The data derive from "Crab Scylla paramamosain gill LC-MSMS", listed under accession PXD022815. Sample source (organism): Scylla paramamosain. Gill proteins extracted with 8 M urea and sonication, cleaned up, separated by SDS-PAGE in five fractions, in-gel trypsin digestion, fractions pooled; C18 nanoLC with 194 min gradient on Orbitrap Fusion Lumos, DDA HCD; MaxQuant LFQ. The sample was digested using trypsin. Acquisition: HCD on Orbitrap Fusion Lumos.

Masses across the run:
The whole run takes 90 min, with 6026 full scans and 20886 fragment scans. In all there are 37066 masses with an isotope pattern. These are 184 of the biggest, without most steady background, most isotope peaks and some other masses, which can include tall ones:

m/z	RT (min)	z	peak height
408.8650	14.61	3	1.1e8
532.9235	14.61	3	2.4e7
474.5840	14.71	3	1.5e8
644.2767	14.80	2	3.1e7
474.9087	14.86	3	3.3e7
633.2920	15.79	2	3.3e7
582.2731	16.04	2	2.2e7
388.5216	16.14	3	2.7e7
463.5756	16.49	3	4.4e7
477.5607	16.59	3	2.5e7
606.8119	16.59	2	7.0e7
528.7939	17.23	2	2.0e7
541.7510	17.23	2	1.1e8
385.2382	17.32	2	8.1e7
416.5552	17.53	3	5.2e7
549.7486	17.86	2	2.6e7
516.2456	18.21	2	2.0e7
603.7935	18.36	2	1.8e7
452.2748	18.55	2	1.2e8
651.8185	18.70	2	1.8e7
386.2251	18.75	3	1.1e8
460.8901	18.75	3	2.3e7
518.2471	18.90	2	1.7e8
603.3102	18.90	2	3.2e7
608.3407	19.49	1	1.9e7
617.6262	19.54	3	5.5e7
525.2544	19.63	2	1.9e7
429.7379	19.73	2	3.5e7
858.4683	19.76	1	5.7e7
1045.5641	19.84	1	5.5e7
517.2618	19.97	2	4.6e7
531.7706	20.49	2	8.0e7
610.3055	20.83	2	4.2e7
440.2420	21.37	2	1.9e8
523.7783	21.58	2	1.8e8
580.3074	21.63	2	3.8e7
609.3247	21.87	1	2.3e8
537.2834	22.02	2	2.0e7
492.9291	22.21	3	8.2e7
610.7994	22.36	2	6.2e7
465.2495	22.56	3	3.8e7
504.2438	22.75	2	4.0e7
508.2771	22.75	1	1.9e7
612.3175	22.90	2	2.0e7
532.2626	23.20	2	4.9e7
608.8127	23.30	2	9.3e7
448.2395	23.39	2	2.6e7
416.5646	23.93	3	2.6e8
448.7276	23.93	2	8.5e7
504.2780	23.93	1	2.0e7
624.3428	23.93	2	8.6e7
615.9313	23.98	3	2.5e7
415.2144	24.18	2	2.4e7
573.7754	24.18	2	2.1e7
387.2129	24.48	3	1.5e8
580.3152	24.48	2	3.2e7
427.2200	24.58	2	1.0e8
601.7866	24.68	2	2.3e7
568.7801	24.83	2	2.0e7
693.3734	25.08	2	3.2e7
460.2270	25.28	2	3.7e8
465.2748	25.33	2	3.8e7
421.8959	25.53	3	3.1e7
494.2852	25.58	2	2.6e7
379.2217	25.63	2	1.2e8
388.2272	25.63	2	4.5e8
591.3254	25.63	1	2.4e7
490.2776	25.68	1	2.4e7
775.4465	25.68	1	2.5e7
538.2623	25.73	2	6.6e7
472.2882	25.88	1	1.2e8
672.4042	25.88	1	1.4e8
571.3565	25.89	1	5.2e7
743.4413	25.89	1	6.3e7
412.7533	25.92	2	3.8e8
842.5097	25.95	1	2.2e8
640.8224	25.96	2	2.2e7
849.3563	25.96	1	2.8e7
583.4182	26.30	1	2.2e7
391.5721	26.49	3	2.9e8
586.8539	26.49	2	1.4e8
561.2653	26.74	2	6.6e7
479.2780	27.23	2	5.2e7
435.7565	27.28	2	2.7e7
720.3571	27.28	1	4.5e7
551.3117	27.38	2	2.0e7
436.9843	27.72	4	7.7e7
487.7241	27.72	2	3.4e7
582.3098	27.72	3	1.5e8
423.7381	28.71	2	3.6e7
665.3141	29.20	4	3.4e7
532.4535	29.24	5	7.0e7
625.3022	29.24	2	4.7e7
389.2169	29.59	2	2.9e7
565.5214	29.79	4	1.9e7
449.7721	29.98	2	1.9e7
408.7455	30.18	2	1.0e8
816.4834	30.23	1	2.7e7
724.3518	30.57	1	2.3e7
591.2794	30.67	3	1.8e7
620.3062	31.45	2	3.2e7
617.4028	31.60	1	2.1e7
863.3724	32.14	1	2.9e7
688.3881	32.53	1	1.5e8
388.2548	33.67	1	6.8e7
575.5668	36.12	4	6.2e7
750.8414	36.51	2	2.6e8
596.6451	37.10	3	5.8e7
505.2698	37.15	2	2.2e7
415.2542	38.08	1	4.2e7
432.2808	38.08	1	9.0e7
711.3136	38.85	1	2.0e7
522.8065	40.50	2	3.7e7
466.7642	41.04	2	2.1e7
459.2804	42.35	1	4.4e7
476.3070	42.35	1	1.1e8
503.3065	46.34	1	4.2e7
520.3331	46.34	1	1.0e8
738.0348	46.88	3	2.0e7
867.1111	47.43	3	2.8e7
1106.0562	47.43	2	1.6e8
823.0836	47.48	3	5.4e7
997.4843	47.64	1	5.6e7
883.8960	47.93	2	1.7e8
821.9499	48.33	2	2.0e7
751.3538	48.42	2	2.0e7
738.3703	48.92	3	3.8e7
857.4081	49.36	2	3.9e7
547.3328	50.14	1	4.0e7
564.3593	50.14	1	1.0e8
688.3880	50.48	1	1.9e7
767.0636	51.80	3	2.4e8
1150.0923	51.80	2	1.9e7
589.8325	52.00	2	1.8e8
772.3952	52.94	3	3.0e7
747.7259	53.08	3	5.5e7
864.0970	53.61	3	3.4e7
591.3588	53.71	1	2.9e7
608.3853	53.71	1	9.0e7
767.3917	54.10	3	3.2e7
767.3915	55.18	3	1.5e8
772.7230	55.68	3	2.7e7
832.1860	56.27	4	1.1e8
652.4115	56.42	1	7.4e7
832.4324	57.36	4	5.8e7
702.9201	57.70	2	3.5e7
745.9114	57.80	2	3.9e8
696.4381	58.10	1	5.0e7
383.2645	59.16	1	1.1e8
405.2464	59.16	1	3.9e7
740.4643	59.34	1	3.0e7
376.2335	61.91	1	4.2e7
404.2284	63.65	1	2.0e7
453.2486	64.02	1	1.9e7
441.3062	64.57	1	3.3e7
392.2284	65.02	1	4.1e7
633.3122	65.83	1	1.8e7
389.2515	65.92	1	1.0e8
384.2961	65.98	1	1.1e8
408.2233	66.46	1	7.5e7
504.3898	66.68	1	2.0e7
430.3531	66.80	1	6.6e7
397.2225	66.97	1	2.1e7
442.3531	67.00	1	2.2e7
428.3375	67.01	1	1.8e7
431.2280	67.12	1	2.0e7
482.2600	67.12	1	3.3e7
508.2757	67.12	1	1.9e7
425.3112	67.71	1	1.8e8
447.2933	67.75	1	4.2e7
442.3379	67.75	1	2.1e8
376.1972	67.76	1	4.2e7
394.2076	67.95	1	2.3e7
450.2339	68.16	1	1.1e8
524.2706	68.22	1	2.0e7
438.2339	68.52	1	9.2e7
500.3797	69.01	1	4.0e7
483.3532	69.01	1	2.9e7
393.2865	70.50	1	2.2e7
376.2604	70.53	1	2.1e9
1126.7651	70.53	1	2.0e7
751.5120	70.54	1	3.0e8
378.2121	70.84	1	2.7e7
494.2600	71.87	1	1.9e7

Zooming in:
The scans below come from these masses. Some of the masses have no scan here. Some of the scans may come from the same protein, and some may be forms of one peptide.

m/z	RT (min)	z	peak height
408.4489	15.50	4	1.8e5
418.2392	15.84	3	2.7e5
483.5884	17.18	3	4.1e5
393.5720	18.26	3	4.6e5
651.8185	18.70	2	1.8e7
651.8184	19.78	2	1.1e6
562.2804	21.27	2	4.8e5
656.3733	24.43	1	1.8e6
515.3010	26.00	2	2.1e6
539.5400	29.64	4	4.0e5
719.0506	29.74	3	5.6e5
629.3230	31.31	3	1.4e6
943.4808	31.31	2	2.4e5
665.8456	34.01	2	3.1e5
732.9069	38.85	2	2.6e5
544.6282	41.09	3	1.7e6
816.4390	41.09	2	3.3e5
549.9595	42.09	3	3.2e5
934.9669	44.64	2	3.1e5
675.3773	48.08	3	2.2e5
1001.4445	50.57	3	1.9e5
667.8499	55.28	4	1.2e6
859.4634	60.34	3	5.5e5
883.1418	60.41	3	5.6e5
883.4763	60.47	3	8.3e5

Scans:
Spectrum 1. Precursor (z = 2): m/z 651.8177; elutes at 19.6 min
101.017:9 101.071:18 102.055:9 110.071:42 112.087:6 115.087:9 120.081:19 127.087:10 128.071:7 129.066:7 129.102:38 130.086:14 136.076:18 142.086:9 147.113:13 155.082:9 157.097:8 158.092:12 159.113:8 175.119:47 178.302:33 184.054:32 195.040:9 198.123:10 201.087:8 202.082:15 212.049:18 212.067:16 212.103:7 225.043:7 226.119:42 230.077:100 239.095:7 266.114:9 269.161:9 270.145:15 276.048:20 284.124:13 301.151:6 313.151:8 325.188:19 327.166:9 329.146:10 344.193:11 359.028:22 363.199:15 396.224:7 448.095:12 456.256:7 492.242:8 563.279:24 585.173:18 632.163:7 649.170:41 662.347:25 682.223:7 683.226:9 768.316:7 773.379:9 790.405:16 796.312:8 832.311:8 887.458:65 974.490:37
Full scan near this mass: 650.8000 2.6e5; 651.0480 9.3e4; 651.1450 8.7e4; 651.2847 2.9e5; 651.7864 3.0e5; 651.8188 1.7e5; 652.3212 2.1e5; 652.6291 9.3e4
Rank 1: DNVSPQVAESTR [confident]
Source protein: Triosephosphate isomerase (A0A1L5YRA2)
Peak identities: b2 at 230.077 | y8 at 887.458 | y1 at 175.119 | y9 at 974.490 | y6 at 662.347 | y5 at 563.279 | int(PQV) at 325.188 | Imm-Q at 101.071 | y7 at 790.405 | b2-H2O at 212.067 | a2 at 202.082 | y3 at 363.199 | y1-NH3 at 158.092 | b3 at 329.146 | Imm-E at 102.055 | y7-NH3 at 773.379 | int(SPQ) at 313.151 | y4 at 492.242 | int(PQVA) at 396.224 | a3 at 301.151 | Imm-R-NH3 at 112.087

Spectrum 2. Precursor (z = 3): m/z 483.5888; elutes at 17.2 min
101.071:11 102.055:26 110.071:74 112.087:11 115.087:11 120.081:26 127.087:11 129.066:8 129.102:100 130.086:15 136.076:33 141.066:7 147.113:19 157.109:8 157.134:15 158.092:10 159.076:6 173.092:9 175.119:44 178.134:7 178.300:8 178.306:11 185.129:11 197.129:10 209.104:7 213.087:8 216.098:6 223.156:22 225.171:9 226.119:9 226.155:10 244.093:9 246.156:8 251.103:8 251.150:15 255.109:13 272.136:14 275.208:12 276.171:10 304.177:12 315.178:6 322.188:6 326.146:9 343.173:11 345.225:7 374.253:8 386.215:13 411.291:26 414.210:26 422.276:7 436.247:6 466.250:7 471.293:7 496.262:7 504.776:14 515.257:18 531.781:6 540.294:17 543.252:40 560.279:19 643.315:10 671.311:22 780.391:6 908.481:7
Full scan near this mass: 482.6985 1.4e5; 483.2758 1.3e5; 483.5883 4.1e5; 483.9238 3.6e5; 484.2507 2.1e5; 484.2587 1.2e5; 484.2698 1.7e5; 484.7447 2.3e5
Rank 1: DRAAEQLNEFKK [confident]
Source protein: Catalase (O3P69_008712, D0EVW7)
Peak identities: y1-H2O at 129.102 | b5 at 543.252 | Imm-F at 120.081 | b4 at 414.210 | Imm-E at 102.055 | b6 at 671.311 | y1 at 147.113 | a5 at 515.257 | y1-NH3 at 130.086 | b2 at 272.136 | a4 at 386.215 | b2-NH3 at 255.109 | y2 at 275.208 | Imm-R-NH3 at 112.087 | b3 at 343.173 | Imm-Q at 101.071 | b11-NH3++ at 643.315 | b3-NH3 at 326.146 | y3 at 422.276 | a3 at 315.178

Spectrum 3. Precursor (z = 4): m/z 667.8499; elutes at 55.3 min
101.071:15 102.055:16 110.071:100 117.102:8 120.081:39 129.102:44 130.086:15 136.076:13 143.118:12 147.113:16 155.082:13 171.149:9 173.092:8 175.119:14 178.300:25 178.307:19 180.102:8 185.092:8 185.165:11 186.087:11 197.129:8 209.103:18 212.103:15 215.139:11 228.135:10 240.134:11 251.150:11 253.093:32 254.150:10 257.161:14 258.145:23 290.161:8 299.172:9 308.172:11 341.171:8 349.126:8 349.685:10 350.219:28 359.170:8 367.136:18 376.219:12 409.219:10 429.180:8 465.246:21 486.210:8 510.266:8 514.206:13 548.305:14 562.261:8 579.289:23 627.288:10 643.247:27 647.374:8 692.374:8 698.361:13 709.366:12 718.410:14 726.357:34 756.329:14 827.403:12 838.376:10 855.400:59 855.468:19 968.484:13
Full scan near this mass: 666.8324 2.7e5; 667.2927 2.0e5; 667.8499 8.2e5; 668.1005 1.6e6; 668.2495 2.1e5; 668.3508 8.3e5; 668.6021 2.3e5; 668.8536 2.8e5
Rank 1: VLHDNFEIVQGLM(+15.99)TTVHAVTATQK [confident]
Source protein: Glyceraldehyde-3-phosphate dehydrogenase (O3P69_000981, A0AAW0USP9)
Peak identities: Imm-H at 110.071 | b7 at 855.400 | y1-H2O at 129.102 | Imm-F at 120.081 | b6 at 726.357 | int(HD) at 253.093 | b3 at 350.219 | b5 at 579.289 | y2-NH3 at 258.145 | b4 at 465.246 | y8 at 855.468 | int(HDN) at 367.136 | int(HA) at 209.103 | y1 at 147.113 | Imm-E at 102.055 | Imm-Q at 101.071 | y1-NH3 at 130.086 | y5 at 548.305 | y7 at 718.410 | y2-H2O at 257.161 | b8 at 968.484 | int(HDNF) at 514.206 | a6 at 698.361 | int(TA-H2O) at 155.082 | a7 at 827.403 | y3 at 376.219 | a2 at 185.165 | int(VHA) at 308.172 | int(LH) at 251.150 | int(QG) at 186.087 | int(TVHA) at 409.219 | int(VQ) at 228.135 | b7-NH3 at 838.376 | int(QGL) at 299.172 | y6 at 647.374 | b5-NH3 at 562.261 | y3-NH3++ at 180.102 | int(TA) at 173.092

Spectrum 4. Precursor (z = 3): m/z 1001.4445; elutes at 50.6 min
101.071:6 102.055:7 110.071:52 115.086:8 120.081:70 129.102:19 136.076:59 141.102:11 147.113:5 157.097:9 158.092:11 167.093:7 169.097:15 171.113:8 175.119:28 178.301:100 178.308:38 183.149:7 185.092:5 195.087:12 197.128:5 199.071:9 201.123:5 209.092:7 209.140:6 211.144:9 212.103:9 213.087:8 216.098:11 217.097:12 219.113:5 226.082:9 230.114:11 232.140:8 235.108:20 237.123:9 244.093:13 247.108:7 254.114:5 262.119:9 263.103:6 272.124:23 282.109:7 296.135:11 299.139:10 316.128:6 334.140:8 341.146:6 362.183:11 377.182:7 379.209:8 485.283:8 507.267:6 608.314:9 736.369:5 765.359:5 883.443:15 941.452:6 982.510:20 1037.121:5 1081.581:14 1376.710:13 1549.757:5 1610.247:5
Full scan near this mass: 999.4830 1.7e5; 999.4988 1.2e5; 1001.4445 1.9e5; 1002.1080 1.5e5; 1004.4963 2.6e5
Rank 1: VGDFNESTYYM(+15.99)EGDTGHVVFQTQFGR isolated at M+2 [probable]
Source protein: Beta-ureidopropionase (O3P69_006202, A0AAW0U8Z0)
Peak identities: Imm-F at 120.081 | Imm-Y at 136.076 | Imm-H at 110.071 | y1 at 175.119 | b3 at 272.124 | int(DF-CO) at 235.108 | y8 at 982.510 | a2 at 129.102 | y7 at 883.443 | y9 at 1081.581 | int(NE) at 244.093 | y12 at 1376.710 | int(GH) at 195.087 | int(QT) at 230.114 | int(TGH) at 296.135 | int(NE-CO) at 216.098 | y1-NH3 at 158.092 | y3-NH3 at 362.183 | int(QT-H2O) at 212.103 | b2 at 157.097 | y5 at 608.314 | int(FN) at 262.119 | int(NE-H2O) at 226.082 | y3 at 379.209 | y2 at 232.140 | int(FQT) at 377.182 | int(GH-CO) at 167.093 | Imm-E at 102.055 | int(DF) at 263.103 | Imm-Q at 101.071 | y4 at 507.267 | b3-H2O at 254.114 | y6 at 736.369

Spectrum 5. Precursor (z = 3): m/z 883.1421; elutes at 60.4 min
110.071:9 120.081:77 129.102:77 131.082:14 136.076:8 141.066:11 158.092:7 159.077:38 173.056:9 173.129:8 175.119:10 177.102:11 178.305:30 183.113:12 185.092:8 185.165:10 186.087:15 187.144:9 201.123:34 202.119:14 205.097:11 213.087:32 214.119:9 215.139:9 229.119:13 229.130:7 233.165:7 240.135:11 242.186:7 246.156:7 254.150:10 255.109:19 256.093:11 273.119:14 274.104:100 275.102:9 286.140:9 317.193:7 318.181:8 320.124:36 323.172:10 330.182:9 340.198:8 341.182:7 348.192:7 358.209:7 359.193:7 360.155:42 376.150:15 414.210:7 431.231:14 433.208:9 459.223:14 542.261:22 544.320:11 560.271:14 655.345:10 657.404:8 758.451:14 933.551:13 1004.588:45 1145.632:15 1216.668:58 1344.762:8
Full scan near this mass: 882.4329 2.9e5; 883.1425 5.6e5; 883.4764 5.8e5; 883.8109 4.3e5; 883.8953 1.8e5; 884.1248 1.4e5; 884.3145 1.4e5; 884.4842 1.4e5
Rank 1: TGDIDGFLVGGASLKPDFVTIINARA [probable]
Source protein: Triosephosphate isomerase (A0A1L5YRA2)
Peak identities: b3 at 274.104 | Imm-F at 120.081 | y11 at 1216.668 | y9 at 1004.588 | int(PDF) at 360.155 | b2 at 159.077 | int(DGF) at 320.124 | int(GGA) at 186.087 | y7 at 758.451 | a2 at 131.082 | int(GGAS) at 273.119 | int(PDFV) at 459.223 | int(PDFVT) at 560.271 | b2-H2O at 141.066 | y5 at 544.320 | b3-H2O at 256.093 | int(GDI) at 286.140 | int(IDGF) at 433.208 | int(FVT-H2O) at 330.182 | int(VGG) at 214.119 | y12 at 1344.762 | y6 at 657.404 | int(GFL) at 318.181 | y2 at 246.156 | y2-NH3 at 229.130 | int(FVT) at 348.192 | int(KPD) at 341.182 | y4-NH3 at 414.210 | y3 at 317.193

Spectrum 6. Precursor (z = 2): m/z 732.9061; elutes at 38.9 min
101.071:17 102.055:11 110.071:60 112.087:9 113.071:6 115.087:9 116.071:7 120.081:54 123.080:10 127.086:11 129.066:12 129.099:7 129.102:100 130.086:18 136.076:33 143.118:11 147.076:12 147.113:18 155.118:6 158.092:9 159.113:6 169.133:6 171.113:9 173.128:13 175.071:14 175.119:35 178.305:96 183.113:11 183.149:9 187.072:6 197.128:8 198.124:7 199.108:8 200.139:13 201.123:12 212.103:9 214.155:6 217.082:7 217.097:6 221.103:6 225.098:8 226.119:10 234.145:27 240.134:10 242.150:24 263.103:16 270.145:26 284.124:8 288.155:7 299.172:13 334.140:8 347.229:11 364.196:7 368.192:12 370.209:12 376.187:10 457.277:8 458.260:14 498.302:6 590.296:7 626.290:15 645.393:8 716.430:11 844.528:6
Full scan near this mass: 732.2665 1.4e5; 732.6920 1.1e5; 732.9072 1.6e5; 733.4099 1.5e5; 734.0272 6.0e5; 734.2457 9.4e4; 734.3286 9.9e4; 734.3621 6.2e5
Rank 1: SSIFDAKAGIQLSK [confident]
Source protein: Glyceraldehyde-3-phosphate dehydrogenase (O3P69_000981, A0AAW0USP9)
Peak identities: y1-H2O at 129.102 | Imm-F at 120.081 | y2 at 234.145 | b3-H2O at 270.145 | int(AGI) at 242.150 | y1 at 147.113 | y1-NH3 at 130.086 | Imm-Q at 101.071 | y4-NH3 at 458.260 | b2 at 175.071 | int(GIQ) at 299.172 | a2 at 147.076 | int(AGIQ) at 370.209 | y7 at 716.430 | y3 at 347.229 | int(IFD) at 376.187 | y4-H2O at 457.277 | y6 at 645.393 | int(FDA) at 334.140 | b3 at 288.155 | y8 at 844.528

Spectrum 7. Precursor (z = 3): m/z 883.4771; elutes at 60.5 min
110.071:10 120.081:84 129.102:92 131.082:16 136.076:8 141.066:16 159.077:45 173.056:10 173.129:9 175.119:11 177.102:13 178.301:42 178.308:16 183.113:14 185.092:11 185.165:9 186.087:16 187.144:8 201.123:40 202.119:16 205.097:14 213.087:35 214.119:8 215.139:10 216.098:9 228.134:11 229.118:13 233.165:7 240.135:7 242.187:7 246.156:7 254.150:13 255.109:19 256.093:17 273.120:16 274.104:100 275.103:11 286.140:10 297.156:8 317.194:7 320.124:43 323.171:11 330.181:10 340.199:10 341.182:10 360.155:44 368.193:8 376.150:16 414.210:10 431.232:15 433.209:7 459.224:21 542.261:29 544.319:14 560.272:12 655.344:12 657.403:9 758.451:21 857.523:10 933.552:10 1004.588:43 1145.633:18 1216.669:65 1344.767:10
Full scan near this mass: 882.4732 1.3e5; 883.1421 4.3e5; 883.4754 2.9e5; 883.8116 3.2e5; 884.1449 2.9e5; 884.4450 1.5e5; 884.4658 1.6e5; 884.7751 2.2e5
Rank 1: TGDIDGFLVGGASLKPDFVTIINARA isolated at M+1 [probable]
Source protein: Triosephosphate isomerase (A0A1L5YRA2)
Peak identities: b3 at 274.104 | Imm-F at 120.081 | y11 at 1216.669 | b2 at 159.077 | int(PDF) at 360.155 | int(DGF) at 320.124 | y9 at 1004.588 | y7 at 758.451 | int(PDFV) at 459.224 | b3-H2O at 256.093 | b2-H2O at 141.066 | a2 at 131.082 | int(GGA) at 186.087 | int(GGAS) at 273.120 | y4 at 431.232 | y5 at 544.319 | int(PDFVT) at 560.272 | int(GDI) at 286.140 | int(KPD) at 341.182 | y12 at 1344.767 | y4-NH3 at 414.210 | y8 at 857.523 | y6 at 657.403 | int(GAS) at 216.098 | int(VGG) at 214.119 | int(IDGF) at 433.209 | y2 at 246.156 | y3 at 317.194

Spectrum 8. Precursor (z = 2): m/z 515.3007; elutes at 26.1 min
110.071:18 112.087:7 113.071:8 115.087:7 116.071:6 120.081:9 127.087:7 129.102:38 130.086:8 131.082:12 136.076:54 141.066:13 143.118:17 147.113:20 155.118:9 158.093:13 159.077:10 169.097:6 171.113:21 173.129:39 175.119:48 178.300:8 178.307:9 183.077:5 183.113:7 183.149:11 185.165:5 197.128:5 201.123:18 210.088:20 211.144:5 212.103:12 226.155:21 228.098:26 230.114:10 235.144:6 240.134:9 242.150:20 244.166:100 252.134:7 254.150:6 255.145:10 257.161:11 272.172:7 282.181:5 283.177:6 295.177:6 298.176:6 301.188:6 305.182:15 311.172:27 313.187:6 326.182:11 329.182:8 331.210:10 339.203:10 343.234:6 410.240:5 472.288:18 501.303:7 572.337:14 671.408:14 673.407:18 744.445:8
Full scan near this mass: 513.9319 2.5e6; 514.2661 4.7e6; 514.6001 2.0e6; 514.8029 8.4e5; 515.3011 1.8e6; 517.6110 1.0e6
Rank 1: GTSIVAASVPK [confident]
Source protein: Small ribosomal subunit protein uS5 (O3P69_005122, A0AAW0UA52)
Peak identities: y2 at 244.166 | y1-H2O at 129.102 | b3-H2O at 228.098 | y2-H2O at 226.155 | y5-H2O++ at 242.150 | y1 at 147.113 | y6 at 572.337 | y7 at 671.408 | b2-H2O at 141.066 | int(AAS-H2O) at 212.103 | a2 at 131.082 | int(AAS) at 230.114 | b2 at 159.077 | y1-NH3 at 130.086 | int(VAAS) at 329.182 | y5 at 501.303 | y3 at 343.234

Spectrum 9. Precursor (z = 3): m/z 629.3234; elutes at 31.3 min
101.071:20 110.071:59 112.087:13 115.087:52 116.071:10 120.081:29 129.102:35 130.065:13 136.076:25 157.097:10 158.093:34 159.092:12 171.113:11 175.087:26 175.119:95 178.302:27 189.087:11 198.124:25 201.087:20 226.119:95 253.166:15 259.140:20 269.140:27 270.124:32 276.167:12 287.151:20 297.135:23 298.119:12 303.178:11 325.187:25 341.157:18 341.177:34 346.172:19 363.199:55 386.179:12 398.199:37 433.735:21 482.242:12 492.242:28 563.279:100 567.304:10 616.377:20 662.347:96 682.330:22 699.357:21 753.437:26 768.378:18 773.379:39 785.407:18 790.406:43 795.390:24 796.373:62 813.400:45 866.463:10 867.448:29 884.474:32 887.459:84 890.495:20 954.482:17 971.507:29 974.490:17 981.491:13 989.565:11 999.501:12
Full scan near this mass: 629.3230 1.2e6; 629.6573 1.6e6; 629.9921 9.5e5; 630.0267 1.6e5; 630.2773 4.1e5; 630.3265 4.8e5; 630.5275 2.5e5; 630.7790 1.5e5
Compared with scan 1, the neutral mass is about 583.33 Da heavier. Shared peaks include scan 1's y1, y3, y4, y5, y6, y7, y8 and y9. Shifted by that mass: scan 1's b2 to 813.400 (b6 here).
Rank 1: QWLRDNVSPQVAESTR [confident]
Source protein: Triosephosphate isomerase (A0A1L5YRA2)
Peak identities: y5 at 563.279 | y6 at 662.347 | int(PQ) at 226.119 | y1 at 175.119 | y8 at 887.459 | b6-NH3 at 796.373 | y3 at 363.199 | b6 at 813.400 | y7 at 790.406 | y7-NH3 at 773.379 | b6-H2O++ at 398.199 | y1-NH3 at 158.093 | b5-H2O++ at 341.177 | a8 at 971.507 | y4 at 492.242 | int(PQV) at 325.187 | int(PQ-CO) at 198.124 | b6-H2O at 795.390 | b2-H2O at 297.135 | b5-NH3 at 682.330 | b5 at 699.357 | y2-NH3 at 259.140 | a2 at 287.151 | a1 at 101.071 | int(AE) at 201.087 | y3-NH3 at 346.172 | a6 at 785.407 | y9 at 974.490 | Imm-R-NH3 at 112.087 | b8-H2O at 981.491 | y2 at 276.167 | b8 at 999.501 | b2-NH3 at 298.119 | int(RDN) at 386.179 | Imm-W at 159.092 | int(VA) at 171.113 | int(ST) at 189.087 | b4-NH3 at 567.304

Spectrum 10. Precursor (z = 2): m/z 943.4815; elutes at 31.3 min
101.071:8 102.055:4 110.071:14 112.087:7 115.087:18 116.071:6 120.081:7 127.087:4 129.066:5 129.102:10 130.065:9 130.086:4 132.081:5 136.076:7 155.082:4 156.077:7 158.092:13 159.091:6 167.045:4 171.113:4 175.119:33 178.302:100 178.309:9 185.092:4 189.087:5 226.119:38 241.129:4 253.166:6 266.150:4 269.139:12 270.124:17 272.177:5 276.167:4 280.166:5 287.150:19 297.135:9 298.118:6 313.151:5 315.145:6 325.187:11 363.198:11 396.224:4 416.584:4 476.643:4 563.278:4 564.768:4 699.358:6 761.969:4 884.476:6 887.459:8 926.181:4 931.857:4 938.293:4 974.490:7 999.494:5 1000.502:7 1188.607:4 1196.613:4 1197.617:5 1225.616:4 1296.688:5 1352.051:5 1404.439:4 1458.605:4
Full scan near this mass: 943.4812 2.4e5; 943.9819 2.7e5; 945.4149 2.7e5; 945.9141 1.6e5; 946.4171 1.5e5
Same neutral mass as scan 9, in a different charge state and at about the same time. The peaks in common include scan 9's b5, b8, y1, y2, y3, y5, y8 and y9.
Rank 1: QWLRDNVSPQVAESTR [confident]
Source protein: Triosephosphate isomerase (A0A1L5YRA2)
Peak identities: y1 at 175.119 | a2 at 287.150 | y1-NH3 at 158.092 | y3 at 363.198 | int(PQV) at 325.187 | b2-H2O at 297.135 | y8 at 887.459 | a1 at 101.071 | Imm-R-NH3 at 112.087 | y9 at 974.490 | b8 M+1 at 1000.502 | Imm-W at 159.091 | b2 at 315.145 | b2-NH3 at 298.118 | b5 at 699.358 | b8 at 999.494 | int(SPQ) at 313.151 | y5 at 563.278 | int(PQVA) at 396.224 | Imm-E at 102.055 | y2 at 276.167

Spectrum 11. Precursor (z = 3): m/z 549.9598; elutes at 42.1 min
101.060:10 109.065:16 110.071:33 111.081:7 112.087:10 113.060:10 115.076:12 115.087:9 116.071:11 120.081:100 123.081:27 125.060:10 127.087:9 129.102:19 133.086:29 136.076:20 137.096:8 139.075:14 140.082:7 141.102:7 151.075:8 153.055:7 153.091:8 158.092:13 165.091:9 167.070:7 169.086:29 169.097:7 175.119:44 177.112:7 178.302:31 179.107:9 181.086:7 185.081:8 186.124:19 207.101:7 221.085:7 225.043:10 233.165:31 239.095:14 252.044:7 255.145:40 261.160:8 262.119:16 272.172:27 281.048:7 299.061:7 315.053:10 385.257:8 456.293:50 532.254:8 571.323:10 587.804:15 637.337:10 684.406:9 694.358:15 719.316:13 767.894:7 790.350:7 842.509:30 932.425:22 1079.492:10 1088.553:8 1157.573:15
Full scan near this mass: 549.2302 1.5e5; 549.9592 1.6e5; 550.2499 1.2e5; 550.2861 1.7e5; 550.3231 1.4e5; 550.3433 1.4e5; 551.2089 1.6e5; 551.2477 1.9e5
Rank 1: IFNVGM(+31.99)NRLDALPR [probable]
Source protein: Disease resistance R13L4/SHOC-2-like LRR domain-containing protein (O3P69_011113, A0AAW0SU11)
Peak identities: Imm-F at 120.081 | y4 at 456.293 | y1 at 175.119 | y2-NH3 at 255.145 | a2 at 233.165 | y2 at 272.172 | int(FN) at 262.119 | y12++ at 694.358 | y10++ at 587.804 | y10-NH3 at 1157.573 | y1-NH3 at 158.092 | Imm-R-NH3 at 112.087 | y5 at 571.323 | y11++ at 637.337 | y6 at 684.406 | b2 at 261.160 | y3 at 385.257 | y13++ at 767.894 | b7-H2O at 790.350

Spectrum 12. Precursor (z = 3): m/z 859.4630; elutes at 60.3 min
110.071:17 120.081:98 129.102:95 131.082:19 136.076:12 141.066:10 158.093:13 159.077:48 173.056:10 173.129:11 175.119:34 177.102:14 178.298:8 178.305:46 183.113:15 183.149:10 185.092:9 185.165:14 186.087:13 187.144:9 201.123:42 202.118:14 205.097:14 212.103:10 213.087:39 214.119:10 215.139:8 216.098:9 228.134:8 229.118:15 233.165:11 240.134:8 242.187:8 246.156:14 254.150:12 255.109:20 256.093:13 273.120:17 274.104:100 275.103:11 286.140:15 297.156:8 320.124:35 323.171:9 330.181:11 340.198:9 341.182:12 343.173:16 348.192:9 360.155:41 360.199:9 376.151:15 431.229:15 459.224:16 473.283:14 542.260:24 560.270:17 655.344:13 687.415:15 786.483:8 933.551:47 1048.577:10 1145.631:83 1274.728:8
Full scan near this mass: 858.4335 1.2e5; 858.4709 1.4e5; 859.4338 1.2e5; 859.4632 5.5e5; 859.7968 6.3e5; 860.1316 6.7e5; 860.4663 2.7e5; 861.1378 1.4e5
Compared with scan 5, this peptide measures about 71.04 Da lighter. The peaks in common include scan 5's b2 and b3. Moved by the same mass: that scan's y2 to 175.119 (y1 here), y3 to 246.156 (y2 here), y5 to 473.283 (y4 here), y7 to 687.415 (y6 here), y9 to 933.551 (y8 here).
Rank 1: TGDIDGFLVGGASLKPDFVTIINAR [probable]
Source protein: Triosephosphate isomerase (A0A1L5YRA2)
Peak identities: b3 at 274.104 | Imm-F at 120.081 | y10 at 1145.631 | b2 at 159.077 | y8 at 933.551 | int(SL) at 201.123 | int(PDF) at 360.155 | int(PD) at 213.087 | int(DGF) at 320.124 | y1 at 175.119 | a2 at 131.082 | int(GGAS) at 273.120 | int(PDFVT) at 560.270 | y3-NH3 at 343.173 | int(PDFV) at 459.224 | y6 at 687.415 | int(SL-H2O) at 183.113 | int(DI) at 229.118 | int(GDI) at 286.140 | int(GF) at 205.097 | int(GF-CO) at 177.102 | y4 at 473.283 | y2 at 246.156 | b3-H2O at 256.093 | y1-NH3 at 158.093 | int(NA) at 186.087 | int(KPD) at 341.182 | int(FVT-H2O) at 330.181 | int(SL-CO) at 173.129 | int(VGG) at 214.119 | b2-H2O at 141.066 | y9 at 1048.577 | int(GD) at 173.056 | y3 at 360.199 | int(TI-CO) at 187.144 | int(FVT) at 348.192 | int(PD-CO) at 185.092 | int(GAS) at 216.098 | int(LK) at 242.187 | int(TI) at 215.139 | int(IN) at 228.134 | y7 at 786.483

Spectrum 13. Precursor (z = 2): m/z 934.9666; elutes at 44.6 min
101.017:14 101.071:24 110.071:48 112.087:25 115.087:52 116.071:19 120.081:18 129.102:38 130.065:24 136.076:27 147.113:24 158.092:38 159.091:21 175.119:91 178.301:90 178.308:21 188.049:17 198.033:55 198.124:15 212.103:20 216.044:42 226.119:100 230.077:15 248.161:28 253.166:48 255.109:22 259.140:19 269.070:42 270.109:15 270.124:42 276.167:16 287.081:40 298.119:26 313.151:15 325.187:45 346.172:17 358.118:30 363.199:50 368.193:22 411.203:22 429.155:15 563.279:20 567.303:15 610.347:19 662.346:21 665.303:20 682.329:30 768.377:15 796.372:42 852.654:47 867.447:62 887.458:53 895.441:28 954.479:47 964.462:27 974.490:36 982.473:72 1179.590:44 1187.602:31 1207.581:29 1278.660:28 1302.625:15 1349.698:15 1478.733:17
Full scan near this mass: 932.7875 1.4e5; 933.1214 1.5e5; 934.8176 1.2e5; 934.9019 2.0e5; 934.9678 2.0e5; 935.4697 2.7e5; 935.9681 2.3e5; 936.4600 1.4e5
Against scan 9, the neutral mass is about 17.03 Da lighter. Recurring here: that scan's y1, y2, y3, y5, y6, y8 and y9. Moved by the same mass: scan 9's b5 to 682.329, b6 to 796.372, b8 to 982.473.
Rank 1: (-17.03)-QWLRDNVSPQVAESTR [confident]
Source protein: Triosephosphate isomerase (A0A1L5YRA2)
Peak identities: y1 at 175.119 | b8 at 982.473 | a7 at 867.447 | y8 at 887.458 | y3 at 363.199 | a8 at 954.479 | int(PQV) at 325.187 | a10 at 1179.590 | a2 at 270.124 | b6 at 796.372 | y1-NH3 at 158.092 | y9 at 974.490 | y11 at 1187.602 | b5 at 682.329 | b10 at 1207.581 | b7 at 895.441 | b8-H2O at 964.462 | b2 at 298.119 | Imm-R-NH3 at 112.087 | Imm-Q at 101.071 | b3 at 411.203 | Imm-W at 159.091 | y6 at 662.346 | y5 at 563.279 | b5-NH3 at 665.303 | y2-NH3 at 259.140 | y3-NH3 at 346.172 | y2 at 276.167 | b4 at 567.303 | int(SPQ) at 313.151 | a6 at 768.377 | y12 at 1302.625

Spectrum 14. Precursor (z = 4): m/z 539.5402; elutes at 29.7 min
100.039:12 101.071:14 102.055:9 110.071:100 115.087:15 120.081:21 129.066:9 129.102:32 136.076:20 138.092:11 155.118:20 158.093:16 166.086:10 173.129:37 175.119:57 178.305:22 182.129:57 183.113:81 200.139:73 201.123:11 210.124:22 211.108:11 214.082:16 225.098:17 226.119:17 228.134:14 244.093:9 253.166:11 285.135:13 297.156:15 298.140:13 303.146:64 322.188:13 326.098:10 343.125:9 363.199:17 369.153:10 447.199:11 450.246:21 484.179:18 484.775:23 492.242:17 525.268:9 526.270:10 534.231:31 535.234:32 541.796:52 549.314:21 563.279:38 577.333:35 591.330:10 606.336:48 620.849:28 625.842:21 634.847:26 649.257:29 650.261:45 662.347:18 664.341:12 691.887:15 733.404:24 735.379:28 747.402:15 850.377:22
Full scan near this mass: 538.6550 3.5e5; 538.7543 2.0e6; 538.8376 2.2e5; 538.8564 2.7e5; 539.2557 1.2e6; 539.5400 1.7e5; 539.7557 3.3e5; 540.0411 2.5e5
Relative to scan 10, this peptide measures about 269.18 Da heavier. Recurring here: that scan's y1, y3 and y5.
Rank 1: LRQWLRDNVSPQVAESTR [confident]
Source protein: Triosephosphate isomerase (A0A1L5YRA2)
Peak identities: y1 at 175.119 | b8++ at 541.796 | y5 at 563.279 | b10++ at 634.847 | b7++ at 484.775 | b10-H2O++ at 625.842 | y6 at 662.347 | y3 at 363.199 | y4 at 492.242 | y1-NH3 at 158.093 | b12++ at 747.402 | Imm-Q at 101.071 | b2-NH3 at 253.166 | b9++ at 591.330 | Imm-E at 102.055 | int(PQVAE) at 525.268

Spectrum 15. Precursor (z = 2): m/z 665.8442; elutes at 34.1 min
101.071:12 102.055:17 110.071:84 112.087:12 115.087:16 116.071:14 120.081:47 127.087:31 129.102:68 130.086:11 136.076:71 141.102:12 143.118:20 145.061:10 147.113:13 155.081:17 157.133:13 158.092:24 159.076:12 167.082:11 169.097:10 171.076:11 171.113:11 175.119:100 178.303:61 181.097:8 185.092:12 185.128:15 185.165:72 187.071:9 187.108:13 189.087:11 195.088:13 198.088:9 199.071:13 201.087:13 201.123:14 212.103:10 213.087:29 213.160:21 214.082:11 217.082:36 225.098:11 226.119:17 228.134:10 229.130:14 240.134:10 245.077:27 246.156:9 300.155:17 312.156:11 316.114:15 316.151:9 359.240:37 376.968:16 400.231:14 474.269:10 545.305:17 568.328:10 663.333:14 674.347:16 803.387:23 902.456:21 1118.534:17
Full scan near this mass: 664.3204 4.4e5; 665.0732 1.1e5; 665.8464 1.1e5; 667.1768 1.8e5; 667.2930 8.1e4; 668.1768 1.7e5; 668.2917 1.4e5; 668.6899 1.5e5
Rank 1: IVTDVEEADLAR [confident]
Source protein: Uncharacterized protein (O3P69_012161, A0AAW0TF42)
Peak identities: y1 at 175.119 | a2 at 185.165 | y3 at 359.240 | y1-NH3 at 158.092 | y7 at 803.387 | y8 at 902.456 | b2 at 213.160 | y5 at 545.305 | Imm-E at 102.055 | y10 at 1118.534 | int(ADL) at 300.155 | y6 at 674.347 | int(EAD) at 316.114 | y2-NH3 at 229.130 | Imm-R-NH3 at 112.087 | y4 at 474.269 | y2 at 246.156 | int(VTD) at 316.151

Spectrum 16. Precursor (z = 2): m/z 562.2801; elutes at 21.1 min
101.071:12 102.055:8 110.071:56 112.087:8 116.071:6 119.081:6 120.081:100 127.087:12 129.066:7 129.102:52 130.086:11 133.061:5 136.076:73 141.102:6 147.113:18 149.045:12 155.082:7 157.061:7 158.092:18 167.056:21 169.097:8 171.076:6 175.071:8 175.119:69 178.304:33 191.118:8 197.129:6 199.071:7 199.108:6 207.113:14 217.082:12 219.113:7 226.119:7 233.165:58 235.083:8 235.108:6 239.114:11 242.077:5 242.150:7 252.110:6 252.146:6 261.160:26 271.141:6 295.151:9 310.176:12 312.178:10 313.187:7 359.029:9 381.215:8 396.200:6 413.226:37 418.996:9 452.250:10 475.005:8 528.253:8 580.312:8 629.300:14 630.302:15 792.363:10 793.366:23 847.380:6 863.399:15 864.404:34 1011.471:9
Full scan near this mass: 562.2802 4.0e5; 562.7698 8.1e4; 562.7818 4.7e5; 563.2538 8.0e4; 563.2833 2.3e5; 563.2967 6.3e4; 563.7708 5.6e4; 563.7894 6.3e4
Rank 1: LFAYTDTHR [confident]
Source protein: Catalase (O3P69_008712, D0EVW7)
Peak identities: Imm-F at 120.081 | Imm-Y at 136.076 | y1 at 175.119 | a2 at 233.165 | Imm-H at 110.071 | y3 at 413.226 | b2 at 261.160 | y1-NH3 at 158.092 | y7 at 863.399 | y5 at 629.300 | int(AY-CO) at 207.113 | int(TD) at 217.082 | int(TH) at 239.114 | y2 at 312.178 | y6 at 792.363 | y2-NH3 at 295.151 | int(FA-CO) at 191.118 | Imm-R-NH3 at 112.087 | y4 at 528.253 | int(FA) at 219.113 | int(TD-H2O) at 199.071 | y3-NH3 at 396.200 | int(AY) at 235.108

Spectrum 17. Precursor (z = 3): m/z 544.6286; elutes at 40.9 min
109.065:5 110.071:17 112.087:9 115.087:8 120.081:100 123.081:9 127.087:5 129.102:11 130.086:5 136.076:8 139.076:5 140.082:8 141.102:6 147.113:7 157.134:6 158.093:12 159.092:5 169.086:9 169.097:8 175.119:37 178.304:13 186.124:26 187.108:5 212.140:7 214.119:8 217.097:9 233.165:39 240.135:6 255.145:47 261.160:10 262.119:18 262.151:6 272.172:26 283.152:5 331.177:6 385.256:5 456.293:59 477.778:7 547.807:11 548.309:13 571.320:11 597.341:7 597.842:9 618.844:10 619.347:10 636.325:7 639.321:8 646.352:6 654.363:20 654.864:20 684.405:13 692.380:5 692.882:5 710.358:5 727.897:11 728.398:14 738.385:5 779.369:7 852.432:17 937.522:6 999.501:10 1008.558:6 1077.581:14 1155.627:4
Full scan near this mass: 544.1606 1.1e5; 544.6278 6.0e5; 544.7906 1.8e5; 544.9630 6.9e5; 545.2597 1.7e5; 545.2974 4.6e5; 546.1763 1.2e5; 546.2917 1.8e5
Compared with scan 11, the neutral mass is about 15.99 Da lighter. Recurring here: scan 11's b2, y1, y2, y3, y4, y5 and y6.
Rank 1: IFNVGM(+15.99)NRLDALPR [confident]
Source protein: Disease resistance R13L4/SHOC-2-like LRR domain-containing protein (O3P69_011113, A0AAW0SU11)
Peak identities: Imm-F at 120.081 | y4 at 456.293 | y2-NH3 at 255.145 | a2 at 233.165 | y1 at 175.119 | y2 at 272.172 | int(NV-CO) at 186.124 | int(FN) at 262.119 | y6 at 684.405 | y1-NH3 at 158.093 | y5 at 571.320 | b2 at 261.160 | Imm-R-NH3 at 112.087 | int(NV) at 214.119 | y8++ at 477.778 | y8-NH3 at 937.522 | y3 at 385.256

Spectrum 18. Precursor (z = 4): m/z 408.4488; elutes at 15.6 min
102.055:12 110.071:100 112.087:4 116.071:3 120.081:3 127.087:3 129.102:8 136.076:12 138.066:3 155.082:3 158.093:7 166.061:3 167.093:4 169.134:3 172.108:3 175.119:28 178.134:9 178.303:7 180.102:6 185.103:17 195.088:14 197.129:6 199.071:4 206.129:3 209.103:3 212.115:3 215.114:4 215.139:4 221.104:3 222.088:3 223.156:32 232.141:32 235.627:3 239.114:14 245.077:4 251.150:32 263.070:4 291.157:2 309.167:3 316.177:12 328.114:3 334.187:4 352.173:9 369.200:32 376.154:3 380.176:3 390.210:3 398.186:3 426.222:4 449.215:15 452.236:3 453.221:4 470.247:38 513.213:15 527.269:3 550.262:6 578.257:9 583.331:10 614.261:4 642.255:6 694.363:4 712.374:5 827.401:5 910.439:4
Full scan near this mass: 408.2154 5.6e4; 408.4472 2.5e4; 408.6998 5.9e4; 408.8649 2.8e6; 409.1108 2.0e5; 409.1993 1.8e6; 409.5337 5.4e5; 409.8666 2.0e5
Rank 1: QAGYHALAEYHQSR [possible]
Source protein: BRO1 domain-containing protein (O3P69_010403, A0AAW0TT00), if the peptide is right
Peak identities: Imm-H at 110.071 | y1 at 175.119 | b3-H2O at 239.114 | Imm-Y at 136.076 | Imm-E at 102.055 | y1-NH3 at 158.093 | Imm-R-NH3 at 112.087 | y3 at 390.210 | a2 at 172.108 | b8-NH3++ at 398.186 | y4 at 527.269
Apparently also in the isolation window: HLM(+15.99)DELTHGR/3 at m/z 408.86, with y2 at 232.141 | b2 at 251.150 | y3 at 369.200 | y4 at 470.247 | b4 at 513.213 | y5 at 583.331 | b5 at 642.255 | y6 at 712.374 | y7 at 827.401

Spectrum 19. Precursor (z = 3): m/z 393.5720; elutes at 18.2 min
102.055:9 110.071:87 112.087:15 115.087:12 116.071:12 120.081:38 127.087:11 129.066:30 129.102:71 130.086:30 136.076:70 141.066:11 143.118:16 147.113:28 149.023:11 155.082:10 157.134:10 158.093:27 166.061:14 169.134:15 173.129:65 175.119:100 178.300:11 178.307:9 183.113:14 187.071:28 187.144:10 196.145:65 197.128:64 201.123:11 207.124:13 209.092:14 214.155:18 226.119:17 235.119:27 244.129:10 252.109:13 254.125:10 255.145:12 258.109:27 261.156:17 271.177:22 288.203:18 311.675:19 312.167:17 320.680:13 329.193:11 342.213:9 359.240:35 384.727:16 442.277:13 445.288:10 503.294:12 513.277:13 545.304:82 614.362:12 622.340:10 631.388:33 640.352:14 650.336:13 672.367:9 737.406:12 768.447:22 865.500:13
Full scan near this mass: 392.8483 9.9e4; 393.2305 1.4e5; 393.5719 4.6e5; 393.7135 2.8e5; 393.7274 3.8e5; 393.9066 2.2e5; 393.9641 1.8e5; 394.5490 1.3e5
Rank 1: LSLPHNRLTK [probable]
Source protein: Disease resistance R13L4/SHOC-2-like LRR domain-containing protein (O3P69_011113, A0AAW0SU11)
Peak identities: Imm-H at 110.071 | y1-H2O at 129.102 | a2 at 173.129 | y5 at 631.388 | y1-NH3 at 130.086 | y1 at 147.113 | y6 at 768.447 | y6++ at 384.727 | Imm-R-NH3 at 112.087 | b2-H2O at 183.113 | y7 at 865.500 | y2-NH3++ at 116.071 | y5-NH3 at 614.362 | b2 at 201.123

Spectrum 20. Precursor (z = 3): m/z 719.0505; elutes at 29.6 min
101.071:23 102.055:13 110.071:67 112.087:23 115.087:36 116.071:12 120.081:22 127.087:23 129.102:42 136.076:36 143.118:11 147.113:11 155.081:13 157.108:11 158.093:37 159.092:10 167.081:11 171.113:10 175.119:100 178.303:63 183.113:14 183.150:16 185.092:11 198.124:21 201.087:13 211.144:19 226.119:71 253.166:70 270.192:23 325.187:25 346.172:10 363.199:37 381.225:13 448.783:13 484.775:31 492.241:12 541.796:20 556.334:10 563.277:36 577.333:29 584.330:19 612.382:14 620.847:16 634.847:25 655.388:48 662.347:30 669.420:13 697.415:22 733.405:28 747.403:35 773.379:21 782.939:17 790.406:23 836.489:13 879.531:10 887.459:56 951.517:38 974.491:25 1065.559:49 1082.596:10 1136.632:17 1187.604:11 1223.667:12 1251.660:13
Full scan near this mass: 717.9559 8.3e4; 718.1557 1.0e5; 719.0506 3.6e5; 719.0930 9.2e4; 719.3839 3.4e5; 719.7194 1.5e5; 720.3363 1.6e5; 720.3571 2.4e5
The same neutral mass as scan 14, at another charge and at about the same time. The peaks in common include that scan's b8++, b10++, b12++, y1, y3, y4, y5 and y6.
Rank 1: LRQWLRDNVSPQVAESTR [confident]
Source protein: Triosephosphate isomerase (A0A1L5YRA2)
Peak identities: y1 at 175.119 | int(PQ) at 226.119 | b2-NH3 at 253.166 | y8 at 887.459 | b8-NH3 at 1065.559 | b7-NH3 at 951.517 | y1-NH3 at 158.093 | y3 at 363.199 | y5 at 563.277 | b12++ at 747.403 | b7++ at 484.775 | y6 at 662.347 | int(PQV) at 325.187 | y9 at 974.491 | b10++ at 634.847 | Imm-Q at 101.071 | Imm-R-NH3 at 112.087 | b2-NH3++ at 127.087 | b2 at 270.192 | y7 at 790.406 | b5 at 697.415 | int(PQ-CO) at 198.124 | y7-NH3 at 773.379 | b8++ at 541.796 | b4 at 584.330 | b3-NH3 at 381.225 | a5 at 669.420 | b10-NH3 at 1251.660 | b6-NH3 at 836.489 | int(AE) at 201.087 | Imm-E at 102.055 | y4 at 492.241 | int(SP-H2O) at 167.081 | int(SP) at 185.092 | int(VA-CO) at 143.118 | y1-H2O at 157.108 | y11 at 1187.604 | int(VA) at 171.113 | y3-NH3 at 346.172 | a4 at 556.334 | Imm-W at 159.092

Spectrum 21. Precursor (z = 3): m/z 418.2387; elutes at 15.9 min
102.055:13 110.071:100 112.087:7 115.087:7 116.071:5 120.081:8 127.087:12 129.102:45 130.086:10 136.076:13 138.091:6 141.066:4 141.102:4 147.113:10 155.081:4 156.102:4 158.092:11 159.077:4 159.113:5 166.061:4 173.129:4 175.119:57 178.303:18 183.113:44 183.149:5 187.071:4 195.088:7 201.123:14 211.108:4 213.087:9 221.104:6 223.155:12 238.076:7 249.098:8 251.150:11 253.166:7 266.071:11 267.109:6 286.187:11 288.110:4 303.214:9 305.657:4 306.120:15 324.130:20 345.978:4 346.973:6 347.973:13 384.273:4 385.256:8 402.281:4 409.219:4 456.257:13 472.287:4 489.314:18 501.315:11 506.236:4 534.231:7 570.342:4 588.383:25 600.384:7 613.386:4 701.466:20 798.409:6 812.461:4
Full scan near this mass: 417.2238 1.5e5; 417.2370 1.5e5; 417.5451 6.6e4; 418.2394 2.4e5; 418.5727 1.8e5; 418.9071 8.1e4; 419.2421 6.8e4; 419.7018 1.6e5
Rank 1: EVGEHLVSVKR [confident]
Source protein: Filamin-A (O3P69_013002, A0AAW0TTV3)
Peak identities: Imm-H at 110.071 | y1 at 175.119 | y5 at 588.383 | y6 at 701.466 | int(GEH) at 324.130 | y4 at 489.314 | int(GEH-H2O) at 306.120 | a2 at 201.123 | a1 at 102.055 | int(HL-CO) at 223.155 | int(HL) at 251.150 | y2-NH3 at 286.187 | y1-NH3 at 158.092 | y2 at 303.214 | y3-NH3 at 385.256 | int(EH-H2O) at 249.098 | Imm-R-NH3 at 112.087 | b5-H2O at 534.231 | int(EH) at 267.109 | y4-NH3 at 472.287 | y3-H2O at 384.273 | int(GE) at 187.071 | int(GE-CO) at 159.077 | y3 at 402.281 | b2-H2O at 211.108

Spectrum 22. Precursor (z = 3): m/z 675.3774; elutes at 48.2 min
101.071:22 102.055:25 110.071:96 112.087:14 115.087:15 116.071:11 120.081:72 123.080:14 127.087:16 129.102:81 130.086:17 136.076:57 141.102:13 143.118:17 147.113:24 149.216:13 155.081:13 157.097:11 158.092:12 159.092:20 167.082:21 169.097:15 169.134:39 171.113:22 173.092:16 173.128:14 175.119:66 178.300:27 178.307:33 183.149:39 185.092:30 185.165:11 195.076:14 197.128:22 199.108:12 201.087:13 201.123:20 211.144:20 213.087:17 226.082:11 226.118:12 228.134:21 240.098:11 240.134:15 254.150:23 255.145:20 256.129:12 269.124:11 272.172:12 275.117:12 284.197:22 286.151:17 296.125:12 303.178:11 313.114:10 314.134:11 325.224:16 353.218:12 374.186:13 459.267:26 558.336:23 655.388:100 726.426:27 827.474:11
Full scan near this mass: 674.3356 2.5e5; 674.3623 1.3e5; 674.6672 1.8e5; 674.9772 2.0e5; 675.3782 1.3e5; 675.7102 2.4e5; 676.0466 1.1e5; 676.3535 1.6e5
Rank 1: IGLVQNSIAAETTAPVGVQR [probable]
Source protein: Beta-ureidopropionase (O3P69_006202, A0AAW0U8Z0)
Peak identities: y6 at 655.388 | y1 at 175.119 | y7 at 726.426 | y4 at 459.267 | Imm-E at 102.055 | y5 at 558.336 | int(PVG) at 254.150 | b3 at 284.197 | b2 at 171.113 | Imm-Q at 101.071 | a2 at 143.118 | y2-NH3 at 286.151 | Imm-R-NH3 at 112.087 | y1-NH3 at 158.092 | int(PVGV) at 353.218 | y8 at 827.474 | y2 at 303.178

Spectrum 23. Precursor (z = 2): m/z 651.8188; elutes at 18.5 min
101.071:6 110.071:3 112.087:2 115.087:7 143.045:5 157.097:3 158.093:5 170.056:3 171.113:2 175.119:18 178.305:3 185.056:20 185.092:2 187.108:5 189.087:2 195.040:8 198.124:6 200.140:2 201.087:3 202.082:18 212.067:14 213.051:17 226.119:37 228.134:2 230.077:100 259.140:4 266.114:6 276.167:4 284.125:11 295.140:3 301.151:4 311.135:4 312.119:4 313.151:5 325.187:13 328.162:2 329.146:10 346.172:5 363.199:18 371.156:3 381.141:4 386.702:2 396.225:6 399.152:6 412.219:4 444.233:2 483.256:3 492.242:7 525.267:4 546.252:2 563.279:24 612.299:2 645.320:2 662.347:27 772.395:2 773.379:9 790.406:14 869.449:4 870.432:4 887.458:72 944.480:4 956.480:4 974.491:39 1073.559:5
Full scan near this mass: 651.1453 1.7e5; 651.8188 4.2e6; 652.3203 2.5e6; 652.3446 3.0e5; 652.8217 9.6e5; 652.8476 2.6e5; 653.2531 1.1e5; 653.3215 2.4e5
The same precursor as scan 1. Recurring here: scan 1's y1, y3, y4, y5, y6, y7, y8 and y9.
Rank 1: DNVSPQVAESTR [confident]
Source protein: Triosephosphate isomerase (A0A1L5YRA2)
Peak identities: b2 at 230.077 | y8 at 887.458 | y9 at 974.491 | int(PQ) at 226.119 | y6 at 662.347 | y5 at 563.279 | a2 at 202.082 | y3 at 363.199 | y1 at 175.119 | b2-NH3 at 213.051 | y7 at 790.406 | b2-H2O at 212.067 | int(PQV) at 325.187 | b3 at 329.146 | y7-NH3 at 773.379 | y4 at 492.242 | b4-NH3 at 399.152 | int(PQ-CO) at 198.124 | Imm-Q at 101.071 | int(PQVA) at 396.225 | y3-NH3 at 346.172 | y10 at 1073.559 | int(SPQ) at 313.151 | int(VS) at 187.108 | y1-NH3 at 158.093 | y8-NH3 at 870.432 | a3 at 301.151 | y2-NH3 at 259.140 | y9-H2O at 956.480 | b3-NH3 at 312.119 | y2 at 276.167 | b3-H2O at 311.135 | y8-H2O at 869.449 | int(PQVAE) at 525.267 | int(VSPQ) at 412.219 | int(SP-CO) at 157.097 | int(AE) at 201.087 | int(SPQ-H2O) at 295.140 | y5-NH3 at 546.252 | int(SP) at 185.092 | y7-H2O at 772.395 | int(QV-CO) at 200.140 | int(QV) at 228.134 | y8++ at 444.233 | int(PQVAES) at 612.299 | int(ST) at 189.087 | y7-H2O++ at 386.702 | int(VA) at 171.113 | Imm-R-NH3 at 112.087 | y6-NH3 at 645.320

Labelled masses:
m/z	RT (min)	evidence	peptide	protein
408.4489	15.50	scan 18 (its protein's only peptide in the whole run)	QAGYHALAEYHQSR (uncertain)	BRO1 domain-containing protein (A0AAW0TT00), if the peptide is right (rests on one peptide)
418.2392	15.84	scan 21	EVGEHLVSVKR	Filamin-A (A0AAW0TTV3)
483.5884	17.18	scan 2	DRAAEQLNEFKK	Catalase (D0EVW7)
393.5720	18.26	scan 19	LSLPHNRLTK	Disease resistance R13L4/SHOC-2-like LRR domain-containing protein (A0AAW0SU11)
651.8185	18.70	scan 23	DNVSPQVAESTR	Triosephosphate isomerase (A0A1L5YRA2)
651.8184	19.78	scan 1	DNVSPQVAESTR	Triosephosphate isomerase (A0A1L5YRA2)
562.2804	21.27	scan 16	LFAYTDTHR	Catalase (D0EVW7)
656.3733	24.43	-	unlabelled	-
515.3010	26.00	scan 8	GTSIVAASVPK	Small ribosomal subunit protein uS5 (A0AAW0UA52)
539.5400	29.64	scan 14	LRQWLRDNVSPQVAESTR	Triosephosphate isomerase (A0A1L5YRA2)
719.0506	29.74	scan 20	LRQWLRDNVSPQVAESTR	Triosephosphate isomerase (A0A1L5YRA2)
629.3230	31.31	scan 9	QWLRDNVSPQVAESTR	Triosephosphate isomerase (A0A1L5YRA2)
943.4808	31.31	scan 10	QWLRDNVSPQVAESTR	Triosephosphate isomerase (A0A1L5YRA2)
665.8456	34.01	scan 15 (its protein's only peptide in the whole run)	IVTDVEEADLAR	Uncharacterized protein (A0AAW0TF42) (rests on one peptide)
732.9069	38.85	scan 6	SSIFDAKAGIQLSK	Glyceraldehyde-3-phosphate dehydrogenase (A0AAW0USP9)
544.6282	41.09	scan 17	IFNVGM(+15.99)NRLDALPR	Disease resistance R13L4/SHOC-2-like LRR domain-containing protein (A0AAW0SU11)
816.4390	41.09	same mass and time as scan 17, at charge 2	IFNVGM(+15.99)NRLDALPR	Disease resistance R13L4/SHOC-2-like LRR domain-containing protein (A0AAW0SU11)
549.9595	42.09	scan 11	IFNVGM(+31.99)NRLDALPR	Disease resistance R13L4/SHOC-2-like LRR domain-containing protein (A0AAW0SU11)
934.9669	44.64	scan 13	(-17.03)-QWLRDNVSPQVAESTR	Triosephosphate isomerase (A0A1L5YRA2)
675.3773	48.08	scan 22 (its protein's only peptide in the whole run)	IGLVQNSIAAETTAPVGVQR	Beta-ureidopropionase (A0AAW0U8Z0) (rests on one peptide)
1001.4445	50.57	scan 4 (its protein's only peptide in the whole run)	VGDFNESTYYM(+15.99)EGDTGHVVFQTQFGR isolated at M+2	Beta-ureidopropionase (A0AAW0U8Z0) (rests on one peptide)
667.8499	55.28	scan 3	VLHDNFEIVQGLM(+15.99)TTVHAVTATQK	Glyceraldehyde-3-phosphate dehydrogenase (A0AAW0USP9)
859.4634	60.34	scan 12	TGDIDGFLVGGASLKPDFVTIINAR	Triosephosphate isomerase (A0A1L5YRA2)
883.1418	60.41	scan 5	TGDIDGFLVGGASLKPDFVTIINARA	Triosephosphate isomerase (A0A1L5YRA2)
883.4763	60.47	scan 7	TGDIDGFLVGGASLKPDFVTIINARA isolated at M+1	Triosephosphate isomerase (A0A1L5YRA2)

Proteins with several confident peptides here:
- Scans 1, 5, 7, 9, 10, 12, 13, 14, 20 and 23: 5 peptides of Triosephosphate isomerase (A0A1L5YRA2). These scans cover residues 188-205 and 223-248 of its 248 residues.
- Scans 2 and 16: 2 peptides of Catalase (O3P69_008712, D0EVW7). These scans cover residues 4-15 and 351-359 of its 517 residues.
- Scans 3 and 6: 2 peptides of Glyceraldehyde-3-phosphate dehydrogenase (O3P69_000981, A0AAW0USP9). These scans cover residues 160-183 and 289-302 of its 334 residues.
- Scans 4 and 22: 2 peptides of Beta-ureidopropionase (O3P69_006202, A0AAW0U8Z0). These scans cover residues 73-92 and 201-226 of its 385 residues.
- Scans 11, 17 and 19: 2 peptides of Disease resistance R13L4/SHOC-2-like LRR domain-containing protein (O3P69_011113, A0AAW0SU11). These scans cover residues 45-54 and 90-103 of its 276 residues.